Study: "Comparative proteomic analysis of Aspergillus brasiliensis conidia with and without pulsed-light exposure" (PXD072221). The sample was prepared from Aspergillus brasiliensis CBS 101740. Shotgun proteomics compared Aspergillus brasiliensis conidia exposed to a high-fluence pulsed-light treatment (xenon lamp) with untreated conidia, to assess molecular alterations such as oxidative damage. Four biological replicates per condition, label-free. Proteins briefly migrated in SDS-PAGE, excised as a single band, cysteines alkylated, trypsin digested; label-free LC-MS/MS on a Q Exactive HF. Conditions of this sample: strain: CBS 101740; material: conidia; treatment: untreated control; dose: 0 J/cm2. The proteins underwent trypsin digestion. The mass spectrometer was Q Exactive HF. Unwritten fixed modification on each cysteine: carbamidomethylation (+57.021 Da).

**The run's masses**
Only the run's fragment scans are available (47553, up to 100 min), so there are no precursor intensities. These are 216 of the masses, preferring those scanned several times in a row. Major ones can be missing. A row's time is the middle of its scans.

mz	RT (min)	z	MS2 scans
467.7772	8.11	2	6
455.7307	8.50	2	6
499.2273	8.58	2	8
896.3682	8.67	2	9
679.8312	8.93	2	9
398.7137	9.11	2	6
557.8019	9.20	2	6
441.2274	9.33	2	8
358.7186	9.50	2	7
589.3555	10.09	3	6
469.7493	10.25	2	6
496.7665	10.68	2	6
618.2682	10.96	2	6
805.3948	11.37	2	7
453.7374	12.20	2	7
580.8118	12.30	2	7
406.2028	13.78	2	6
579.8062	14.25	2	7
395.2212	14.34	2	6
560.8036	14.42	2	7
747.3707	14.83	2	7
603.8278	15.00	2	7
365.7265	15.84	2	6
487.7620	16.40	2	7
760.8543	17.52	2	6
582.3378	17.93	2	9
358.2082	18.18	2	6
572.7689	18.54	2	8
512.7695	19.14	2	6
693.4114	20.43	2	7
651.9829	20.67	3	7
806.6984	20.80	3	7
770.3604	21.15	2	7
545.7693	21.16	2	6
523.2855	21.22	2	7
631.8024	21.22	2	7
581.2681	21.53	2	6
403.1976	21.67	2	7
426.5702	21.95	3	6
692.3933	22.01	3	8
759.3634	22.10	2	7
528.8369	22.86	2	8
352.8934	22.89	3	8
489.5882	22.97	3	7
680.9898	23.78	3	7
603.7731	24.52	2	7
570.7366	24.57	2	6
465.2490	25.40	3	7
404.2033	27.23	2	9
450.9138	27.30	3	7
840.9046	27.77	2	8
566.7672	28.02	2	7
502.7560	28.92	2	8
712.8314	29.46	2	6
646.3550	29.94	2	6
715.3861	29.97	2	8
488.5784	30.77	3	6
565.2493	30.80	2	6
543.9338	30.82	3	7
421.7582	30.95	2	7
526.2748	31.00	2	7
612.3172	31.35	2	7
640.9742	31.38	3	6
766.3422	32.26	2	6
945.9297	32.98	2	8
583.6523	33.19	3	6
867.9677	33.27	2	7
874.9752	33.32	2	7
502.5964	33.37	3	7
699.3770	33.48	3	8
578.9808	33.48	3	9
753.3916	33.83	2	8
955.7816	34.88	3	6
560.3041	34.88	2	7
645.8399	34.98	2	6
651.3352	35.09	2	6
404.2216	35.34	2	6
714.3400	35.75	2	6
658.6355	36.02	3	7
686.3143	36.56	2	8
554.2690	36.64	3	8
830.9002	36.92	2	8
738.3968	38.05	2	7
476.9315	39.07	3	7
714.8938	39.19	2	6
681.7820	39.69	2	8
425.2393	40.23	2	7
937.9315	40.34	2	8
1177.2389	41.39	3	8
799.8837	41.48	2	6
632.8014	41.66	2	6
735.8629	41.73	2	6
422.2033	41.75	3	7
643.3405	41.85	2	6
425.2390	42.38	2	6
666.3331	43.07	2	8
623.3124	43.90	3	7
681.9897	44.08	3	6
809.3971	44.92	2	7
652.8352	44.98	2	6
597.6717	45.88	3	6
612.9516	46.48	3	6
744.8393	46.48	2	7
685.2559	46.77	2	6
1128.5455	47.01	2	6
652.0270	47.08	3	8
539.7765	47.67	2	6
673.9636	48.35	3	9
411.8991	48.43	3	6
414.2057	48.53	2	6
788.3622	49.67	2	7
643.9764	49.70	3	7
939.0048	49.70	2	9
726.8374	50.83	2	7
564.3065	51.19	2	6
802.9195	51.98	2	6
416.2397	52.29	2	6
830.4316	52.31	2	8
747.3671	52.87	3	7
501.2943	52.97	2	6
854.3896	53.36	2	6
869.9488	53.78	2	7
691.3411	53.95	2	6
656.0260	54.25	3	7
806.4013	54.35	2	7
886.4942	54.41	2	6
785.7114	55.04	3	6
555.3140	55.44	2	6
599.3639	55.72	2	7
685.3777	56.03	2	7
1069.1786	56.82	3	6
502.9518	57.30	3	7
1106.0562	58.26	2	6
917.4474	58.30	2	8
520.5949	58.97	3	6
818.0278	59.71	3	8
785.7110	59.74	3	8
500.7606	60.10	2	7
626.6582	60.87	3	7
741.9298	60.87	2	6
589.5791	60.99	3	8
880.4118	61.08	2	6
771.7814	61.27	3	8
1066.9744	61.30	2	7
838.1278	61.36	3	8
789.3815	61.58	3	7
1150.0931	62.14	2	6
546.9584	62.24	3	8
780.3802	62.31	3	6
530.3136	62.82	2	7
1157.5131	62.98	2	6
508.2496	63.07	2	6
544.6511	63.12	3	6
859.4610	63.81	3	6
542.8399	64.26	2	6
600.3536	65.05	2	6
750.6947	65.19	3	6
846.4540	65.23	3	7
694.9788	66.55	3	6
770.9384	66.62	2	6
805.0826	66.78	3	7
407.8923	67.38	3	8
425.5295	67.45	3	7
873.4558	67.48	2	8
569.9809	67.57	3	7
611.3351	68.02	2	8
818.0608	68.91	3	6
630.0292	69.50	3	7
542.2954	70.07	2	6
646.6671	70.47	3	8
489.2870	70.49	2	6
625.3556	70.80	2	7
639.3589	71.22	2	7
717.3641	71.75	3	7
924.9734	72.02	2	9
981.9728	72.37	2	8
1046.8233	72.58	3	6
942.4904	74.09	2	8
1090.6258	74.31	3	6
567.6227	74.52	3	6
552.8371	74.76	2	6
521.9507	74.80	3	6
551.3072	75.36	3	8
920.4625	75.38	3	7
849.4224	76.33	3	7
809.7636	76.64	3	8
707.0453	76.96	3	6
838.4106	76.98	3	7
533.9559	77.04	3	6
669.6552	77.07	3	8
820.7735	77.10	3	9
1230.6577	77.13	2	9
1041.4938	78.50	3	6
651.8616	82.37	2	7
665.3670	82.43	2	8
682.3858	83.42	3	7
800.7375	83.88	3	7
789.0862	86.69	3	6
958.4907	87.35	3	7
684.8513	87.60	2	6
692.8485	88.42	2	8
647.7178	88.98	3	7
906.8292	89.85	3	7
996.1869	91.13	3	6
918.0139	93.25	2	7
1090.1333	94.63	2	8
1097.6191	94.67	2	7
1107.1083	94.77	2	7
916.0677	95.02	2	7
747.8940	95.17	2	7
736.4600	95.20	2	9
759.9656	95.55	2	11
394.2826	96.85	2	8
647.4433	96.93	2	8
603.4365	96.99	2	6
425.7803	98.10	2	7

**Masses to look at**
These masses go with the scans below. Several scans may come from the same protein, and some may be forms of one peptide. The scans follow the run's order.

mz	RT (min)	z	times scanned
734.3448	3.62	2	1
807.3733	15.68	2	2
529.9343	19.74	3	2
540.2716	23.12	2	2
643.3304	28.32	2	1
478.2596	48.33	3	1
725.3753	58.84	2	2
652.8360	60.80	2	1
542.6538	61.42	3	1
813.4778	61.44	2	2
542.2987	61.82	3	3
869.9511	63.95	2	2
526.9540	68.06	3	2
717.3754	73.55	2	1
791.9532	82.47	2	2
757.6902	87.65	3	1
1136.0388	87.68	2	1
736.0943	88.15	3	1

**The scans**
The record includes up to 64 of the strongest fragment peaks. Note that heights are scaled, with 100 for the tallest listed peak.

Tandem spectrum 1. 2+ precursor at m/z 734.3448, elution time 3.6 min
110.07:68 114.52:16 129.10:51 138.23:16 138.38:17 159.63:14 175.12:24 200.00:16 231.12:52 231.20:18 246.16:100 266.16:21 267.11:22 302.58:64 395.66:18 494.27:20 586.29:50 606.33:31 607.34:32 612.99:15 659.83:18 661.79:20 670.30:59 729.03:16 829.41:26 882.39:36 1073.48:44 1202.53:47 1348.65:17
Ranking: {"KHEEDSGVPQDAR": 0.99}
From: proline--tRNA ligase (ASPBRDRAFT_187593, A0A1L9U5D7)
Marked peaks: 246.16 (y2+), 110.07 (imm(H)), 670.30 (y12++), 586.29 (y5+), 1202.53 (y11+), 1073.48 (y10+), 882.39 (b8+), 829.41 (y8+), 175.12 (y1+), 267.11 (int HE), 266.16 (b2+), 661.79 (y12-NH3++)

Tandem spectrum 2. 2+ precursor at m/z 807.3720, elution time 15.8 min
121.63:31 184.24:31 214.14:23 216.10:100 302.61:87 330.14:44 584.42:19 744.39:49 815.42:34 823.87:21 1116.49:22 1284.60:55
Ranking: {"SQNPADADAPQGEVSK": 0.90}
From: proline--tRNA ligase (ASPBRDRAFT_187593, A0A1L9U5D7)
Marked peaks: 216.10 (b2+), 1284.60 (y13+), 744.39 (y7+), 330.14 (b3+), 815.42 (y8+)

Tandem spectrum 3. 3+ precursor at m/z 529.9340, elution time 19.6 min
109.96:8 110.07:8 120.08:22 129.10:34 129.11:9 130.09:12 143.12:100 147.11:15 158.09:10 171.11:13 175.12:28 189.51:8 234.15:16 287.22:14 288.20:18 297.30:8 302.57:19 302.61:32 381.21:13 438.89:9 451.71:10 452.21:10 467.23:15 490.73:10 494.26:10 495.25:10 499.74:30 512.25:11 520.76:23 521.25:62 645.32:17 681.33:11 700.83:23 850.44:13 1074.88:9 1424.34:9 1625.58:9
Ranking: {"GIQGGTSHGLGQNFSK": 0.99}
From: proline--tRNA ligase (ASPBRDRAFT_187593, A0A1L9U5D7)
Marked peaks: 143.12 (a2+), 129.10 (y1-H2O+), 700.83 (y14-NH3++), 120.08 (imm(F)), 645.32 (y13++), 234.15 (y2+), 147.11 (y1+), 850.44 (y8+), 171.11 (b2+), 381.21 (y3+), 130.09 (y1-NH3+), 495.25 (y4+), 494.26 (y9++), 110.07 (imm(H))

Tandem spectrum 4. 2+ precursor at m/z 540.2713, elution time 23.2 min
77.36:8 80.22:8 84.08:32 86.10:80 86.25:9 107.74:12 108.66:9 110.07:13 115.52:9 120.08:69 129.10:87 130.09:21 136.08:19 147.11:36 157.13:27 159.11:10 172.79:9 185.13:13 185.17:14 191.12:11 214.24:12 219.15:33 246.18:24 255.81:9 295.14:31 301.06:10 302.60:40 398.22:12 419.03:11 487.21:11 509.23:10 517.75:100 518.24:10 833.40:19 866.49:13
Ranking: none found

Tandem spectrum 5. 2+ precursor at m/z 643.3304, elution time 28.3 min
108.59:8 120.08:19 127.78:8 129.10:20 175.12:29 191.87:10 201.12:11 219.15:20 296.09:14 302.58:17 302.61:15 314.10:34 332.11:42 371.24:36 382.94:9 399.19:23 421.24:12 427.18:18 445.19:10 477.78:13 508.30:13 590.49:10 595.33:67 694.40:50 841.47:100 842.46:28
Ranking: {"ESDIFVSHPVR": 0.99}
From: Uncharacterized protein (ASPBRDRAFT_129606, A0A1L9UDM2)
Marked peaks: 841.47 (y7+), 595.33 (y5+), 694.40 (y6+), 332.11 (b3+), 371.24 (y3+), 314.10 (b3-H2O+), 175.12 (y1+), 120.08 (imm(F)), 427.18 (b4-H2O+), 508.30 (y4+), 477.78 (y8++), 421.24 (y7++), 445.19 (b4+)

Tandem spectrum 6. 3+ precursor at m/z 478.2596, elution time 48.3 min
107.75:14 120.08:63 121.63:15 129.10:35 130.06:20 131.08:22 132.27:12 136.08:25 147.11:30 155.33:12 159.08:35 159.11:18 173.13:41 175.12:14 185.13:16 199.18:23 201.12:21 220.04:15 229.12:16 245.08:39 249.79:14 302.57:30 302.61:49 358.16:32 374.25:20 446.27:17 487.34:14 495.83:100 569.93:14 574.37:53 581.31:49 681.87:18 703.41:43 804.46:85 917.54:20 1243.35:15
Ranking: {"ASLDELTESIARK": 0.99}
From: Uncharacterized protein (ASPBRDRAFT_129606, A0A1L9UDM2)
Marked peaks: 804.46 (y7+), 574.37 (y5+), 581.31 (y10++), 703.41 (y6+), 129.10 (y1-H2O+), 159.08 (b2+), 358.16 (int LDE), 147.11 (y1+), 131.08 (a2+), 917.54 (y8+), 374.25 (y3+), 487.34 (y4+)

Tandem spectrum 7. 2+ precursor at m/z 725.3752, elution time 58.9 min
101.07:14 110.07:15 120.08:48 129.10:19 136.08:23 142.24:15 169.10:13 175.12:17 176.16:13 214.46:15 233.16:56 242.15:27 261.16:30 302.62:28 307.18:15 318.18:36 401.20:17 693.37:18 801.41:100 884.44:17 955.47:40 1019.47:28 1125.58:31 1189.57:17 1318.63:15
Ranking: {"FIGLAM[Oxidation]PTDLAER": 0.90}
From: Uncharacterized protein (ASPBRDRAFT_129606, A0A1L9UDM2)
Marked peaks: 801.41 (y7+), 233.16 (a2+), 120.08 (imm(F)), 955.47 (y9-CH4SO+), 318.18 (b3+), 1125.58 (y11-CH4SO+), 261.16 (b2+), 1019.47 (y9+), 242.15 (int GLA), 693.37 (precursor-CH4SO++), 175.12 (y1+), 1189.57 (y11+), 884.44 (y8-CH4SO+), 401.20 (y7++)

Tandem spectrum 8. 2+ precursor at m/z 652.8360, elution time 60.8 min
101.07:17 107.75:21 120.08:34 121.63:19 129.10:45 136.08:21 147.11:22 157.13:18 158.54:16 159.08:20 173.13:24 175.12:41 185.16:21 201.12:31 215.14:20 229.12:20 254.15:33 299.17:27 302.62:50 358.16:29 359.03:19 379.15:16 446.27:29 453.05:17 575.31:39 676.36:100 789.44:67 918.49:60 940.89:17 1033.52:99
Compared with scan 6, this peptide measures about 128.10 Da lighter. Shared peaks include scan 6's b2+. Shifted by that mass: scan 6's y5+ to 446.27 (y4+ here), y6+ to 575.31 (y5+ here), y7+ to 676.36 (y6+ here), y8+ to 789.44 (y7+ here).
Ranking: {"ASLDELTESIAR": 0.99}
From: Uncharacterized protein (ASPBRDRAFT_129606, A0A1L9UDM2)
Marked peaks: 676.36 (y6+), 1033.52 (y9+), 789.44 (y7+), 918.49 (y8+), 175.12 (y1+), 575.31 (y5+), 254.15 (b3-H2O+), 201.12 (int SL), 446.27 (y4+), 358.16 (int LDE), 173.13 (int SL-CO), 159.08 (b2+), 215.14 (int LT), 229.12 (int LD)

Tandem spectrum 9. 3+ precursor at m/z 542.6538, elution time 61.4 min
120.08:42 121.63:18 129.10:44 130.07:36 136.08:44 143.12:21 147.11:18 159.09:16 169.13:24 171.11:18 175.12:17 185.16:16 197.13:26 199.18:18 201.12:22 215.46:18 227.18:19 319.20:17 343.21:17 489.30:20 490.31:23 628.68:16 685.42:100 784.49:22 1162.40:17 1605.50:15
Ranking: {"VADTQTIIVPVGITAK": 0.90}
From: proline--tRNA ligase (ASPBRDRAFT_187593, A0A1L9U5D7)
Marked peaks: 685.42 (y7+), 129.10 (y1-H2O+), 784.49 (y8+), 201.12 (y2-NH3+), 143.12 (a2+), 489.30 (y5+), 171.11 (b2+), 147.11 (y1+), 319.20 (y3+), 343.21 (y7++)

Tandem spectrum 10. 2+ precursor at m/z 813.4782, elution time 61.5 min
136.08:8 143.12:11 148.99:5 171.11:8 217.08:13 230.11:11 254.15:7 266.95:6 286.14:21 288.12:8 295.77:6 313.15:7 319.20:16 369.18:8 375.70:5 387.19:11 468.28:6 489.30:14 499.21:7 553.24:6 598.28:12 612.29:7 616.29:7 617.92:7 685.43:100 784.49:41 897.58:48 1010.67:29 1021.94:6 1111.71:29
The same neutral mass as scan 9, in a different charge state and at about the same time. The peaks in common include scan 9's b2+, y3+, y5+, y7+ and y8+.
Ranking: {"VADTQTIIVPVGITAK": 0.99}
From: proline--tRNA ligase (ASPBRDRAFT_187593, A0A1L9U5D7)
Marked peaks: 685.43 (y7+), 897.58 (y9+), 784.49 (y8+), 1111.71 (y11+), 1010.67 (y10+), 286.14 (b3+), 319.20 (y3+), 489.30 (y5+), 217.08 (int DT), 598.28 (b6-H2O+), 387.19 (b4+), 143.12 (a2+), 230.11 (int TQ), 369.18 (b4-H2O+), 171.11 (b2+), 288.12 (int ADT), 254.15 (int PVG), 616.29 (b6+)

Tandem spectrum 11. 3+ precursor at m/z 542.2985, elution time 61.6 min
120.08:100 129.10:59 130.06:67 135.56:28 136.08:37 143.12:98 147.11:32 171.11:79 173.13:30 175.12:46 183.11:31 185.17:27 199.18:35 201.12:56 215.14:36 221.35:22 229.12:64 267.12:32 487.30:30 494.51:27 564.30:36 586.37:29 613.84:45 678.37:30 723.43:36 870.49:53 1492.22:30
Ranking: {"GLVEVDAAFHVQIAR": 0.99}
From: Uncharacterized protein (ASPBRDRAFT_129606, A0A1L9UDM2)
Marked peaks: 120.08 (imm(F)), 143.12 (a2+), 171.11 (b2+), 229.12 (int VE), 201.12 (int VE-CO), 870.49 (y7+), 175.12 (y1+), 613.84 (y11++), 723.43 (y6+), 564.30 (y10++), 487.30 (y4+), 678.37 (y12++), 586.37 (y5+)

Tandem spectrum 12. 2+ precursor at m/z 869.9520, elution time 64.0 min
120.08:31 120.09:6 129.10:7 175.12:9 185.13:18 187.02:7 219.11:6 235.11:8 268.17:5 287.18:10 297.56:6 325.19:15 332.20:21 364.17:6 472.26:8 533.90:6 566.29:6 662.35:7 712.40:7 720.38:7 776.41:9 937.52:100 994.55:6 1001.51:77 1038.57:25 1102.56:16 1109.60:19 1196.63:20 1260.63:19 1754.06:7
Ranking: {"IAFFSATPQGGGVALM[Oxidation]R": 0.99}
From: Uncharacterized protein (ASPBRDRAFT_129606, A0A1L9UDM2)
Marked peaks: 937.52 (y10-CH4SO+), 1001.51 (y10+), 120.08 (imm(F)), 1038.57 (y11-CH4SO+), 332.20 (b3+), 1196.63 (y13-CH4SO+), 1260.63 (y13+), 1109.60 (y12-CH4SO+), 185.13 (b2+), 1102.56 (y11+), 776.41 (y8+), 175.12 (y1+), 235.11 (int FS), 566.29 (b5+), 219.11 (int AF)

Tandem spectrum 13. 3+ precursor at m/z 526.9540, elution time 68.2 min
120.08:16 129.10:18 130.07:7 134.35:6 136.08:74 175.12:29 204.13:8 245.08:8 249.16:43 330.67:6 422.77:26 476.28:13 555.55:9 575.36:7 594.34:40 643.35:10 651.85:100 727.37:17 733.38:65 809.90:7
Ranking: {"LYDEVDRLVSTLR": 0.99}
From: proline--tRNA ligase (ASPBRDRAFT_187593, A0A1L9U5D7)
Marked peaks: 651.85 (y11++), 136.08 (imm(Y)), 733.38 (y12++), 249.16 (a2+), 594.34 (y10++), 175.12 (y1+), 422.77 (y7++), 476.28 (y4+), 643.35 (y11-NH3++), 245.08 (int DE), 575.36 (y5+)

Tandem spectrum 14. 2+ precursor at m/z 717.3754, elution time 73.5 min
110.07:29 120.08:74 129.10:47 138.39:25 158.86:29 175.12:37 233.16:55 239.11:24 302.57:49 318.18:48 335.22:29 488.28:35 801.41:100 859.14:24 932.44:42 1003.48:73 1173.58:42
Compared with scan 7, this peptide measures about 16.00 Da lighter. The peaks in common include scan 7's b3+, y1+ and y7+. Shifted by that mass: scan 7's y9+ to 1003.48, y11+ to 1173.58.
Ranking: {"FIGLAMPTDLAER": 0.99}
From: Uncharacterized protein (ASPBRDRAFT_129606, A0A1L9UDM2)
Marked peaks: 801.41 (y7+), 120.08 (imm(F)), 1003.48 (y9+), 233.16 (a2+), 318.18 (b3+), 932.44 (y8+), 1173.58 (y11+), 175.12 (y1+), 488.28 (y4+)

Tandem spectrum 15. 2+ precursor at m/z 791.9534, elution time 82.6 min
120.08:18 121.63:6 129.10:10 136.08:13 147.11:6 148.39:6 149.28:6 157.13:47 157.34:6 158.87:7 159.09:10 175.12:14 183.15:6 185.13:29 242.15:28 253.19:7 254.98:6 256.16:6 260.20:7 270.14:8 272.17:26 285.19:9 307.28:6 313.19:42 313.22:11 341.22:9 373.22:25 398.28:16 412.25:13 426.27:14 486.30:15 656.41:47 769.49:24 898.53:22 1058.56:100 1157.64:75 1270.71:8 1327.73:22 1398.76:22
Ranking: {"LQAIVARADWQAIK": 0.75, "none of these": 0.25}
From: 4-hydroxy-2-oxoglutarate aldolase, mitochondrial (ASPBRDRAFT_195814, A0A1L9UJB0), if the peptide is right
Marked peaks: 1058.56 (y9+), 1157.64 (y10+), 157.13 (int AI-CO), 313.19 (b3+), 185.13 (int AI), 242.15 (b2+), 398.28 (a4+), 426.27 (b4+), 412.25 (b8++), 313.22 (y3-H2O+), 129.10 (y1-H2O+), 159.09 (imm(W)), 285.19 (a3+), 1270.71 (y11+), 260.20 (y2+), 147.11 (y1+)

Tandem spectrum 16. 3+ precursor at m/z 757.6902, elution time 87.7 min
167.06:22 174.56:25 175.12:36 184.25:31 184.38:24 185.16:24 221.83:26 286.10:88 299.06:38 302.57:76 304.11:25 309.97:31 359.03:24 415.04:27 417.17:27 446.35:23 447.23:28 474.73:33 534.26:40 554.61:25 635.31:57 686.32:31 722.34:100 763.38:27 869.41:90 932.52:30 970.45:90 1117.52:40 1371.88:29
Ranking: {"DSTYLLDFAQFTFSTSSQGR": 0.90}
From: Uncharacterized protein (ASPBRDRAFT_129606, A0A1L9UDM2)
Marked peaks: 722.34 (y7+), 869.41 (y8+), 970.45 (y9+), 286.10 (b3-H2O+), 635.31 (y6+), 1117.52 (y10+), 534.26 (y5+), 175.12 (y1+), 447.23 (y4+), 304.11 (b3+)

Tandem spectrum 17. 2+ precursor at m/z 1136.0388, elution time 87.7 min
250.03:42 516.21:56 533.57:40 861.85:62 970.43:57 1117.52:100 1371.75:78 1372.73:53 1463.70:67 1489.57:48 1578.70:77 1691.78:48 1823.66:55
Ranking: {"DSTYLLDFAQFTFSTSSQGR": 0.60, "none of these": 0.40}
From: Uncharacterized protein (ASPBRDRAFT_129606, A0A1L9UDM2), if the peptide is right
Marked peaks: 1117.52 (y10+), 1578.70 (y14+), 1463.70 (y13+), 1691.78 (y15+)

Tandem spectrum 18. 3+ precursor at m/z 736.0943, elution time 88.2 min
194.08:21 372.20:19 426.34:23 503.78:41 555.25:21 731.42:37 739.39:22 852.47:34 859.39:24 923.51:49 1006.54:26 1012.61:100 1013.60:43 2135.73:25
Ranking: {"APIQISELATAVPALLETIQK": 0.90}
From: proline--tRNA ligase (ASPBRDRAFT_187593, A0A1L9U5D7)
Marked peaks: 1012.61 (y9+), 923.51 (b9+), 731.42 (y6+), 852.47 (b8+), 1006.54 (b10-H2O+), 739.39 (b7+)

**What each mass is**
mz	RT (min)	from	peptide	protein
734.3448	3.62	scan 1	KHEEDSGVPQDAR	proline--tRNA ligase (A0A1L9U5D7)
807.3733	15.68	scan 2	SQNPADADAPQGEVSK	proline--tRNA ligase (A0A1L9U5D7)
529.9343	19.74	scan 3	GIQGGTSHGLGQNFSK	proline--tRNA ligase (A0A1L9U5D7)
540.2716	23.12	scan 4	no label	-
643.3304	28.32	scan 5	ESDIFVSHPVR	Uncharacterized protein (A0A1L9UDM2)
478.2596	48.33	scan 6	ASLDELTESIARK	Uncharacterized protein (A0A1L9UDM2)
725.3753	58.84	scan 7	FIGLAM[Oxidation]PTDLAER	Uncharacterized protein (A0A1L9UDM2)
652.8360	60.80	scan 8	ASLDELTESIAR	Uncharacterized protein (A0A1L9UDM2)
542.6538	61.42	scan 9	VADTQTIIVPVGITAK	proline--tRNA ligase (A0A1L9U5D7)
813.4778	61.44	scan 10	VADTQTIIVPVGITAK	proline--tRNA ligase (A0A1L9U5D7)
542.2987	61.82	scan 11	GLVEVDAAFHVQIAR	Uncharacterized protein (A0A1L9UDM2)
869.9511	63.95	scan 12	IAFFSATPQGGGVALM[Oxidation]R	Uncharacterized protein (A0A1L9UDM2)
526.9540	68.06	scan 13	LYDEVDRLVSTLR	proline--tRNA ligase (A0A1L9U5D7)
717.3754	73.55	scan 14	FIGLAMPTDLAER	Uncharacterized protein (A0A1L9UDM2)
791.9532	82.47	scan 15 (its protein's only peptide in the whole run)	LQAIVARADWQAIK (uncertain)	4-hydroxy-2-oxoglutarate aldolase, mitochondrial (A0A1L9UJB0), if the peptide is right (rests on one peptide)
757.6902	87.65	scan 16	DSTYLLDFAQFTFSTSSQGR	Uncharacterized protein (A0A1L9UDM2)
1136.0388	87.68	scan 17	DSTYLLDFAQFTFSTSSQGR (uncertain)	Uncharacterized protein (A0A1L9UDM2), if the peptide is right
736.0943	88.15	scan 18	APIQISELATAVPALLETIQK	proline--tRNA ligase (A0A1L9U5D7)

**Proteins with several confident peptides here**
- Scans 1, 2, 3, 9, 10, 13 and 18: 6 peptides of proline--tRNA ligase (ASPBRDRAFT_187593, A0A1L9U5D7). These scans cover residues 25-40, 309-324, 378-393, 402-414, 472-492 and 546-558 of its 603 residues.
- Scans 5, 6, 7, 8, 11, 12, 14 and 16: 7 peptides of Uncharacterized protein (ASPBRDRAFT_129606, A0A1L9UDM2). These scans cover residues 66-85, 109-121, 159-171, 190-204, 234-250 and 421-431 of its 691 residues. Scan 17 may belong here too.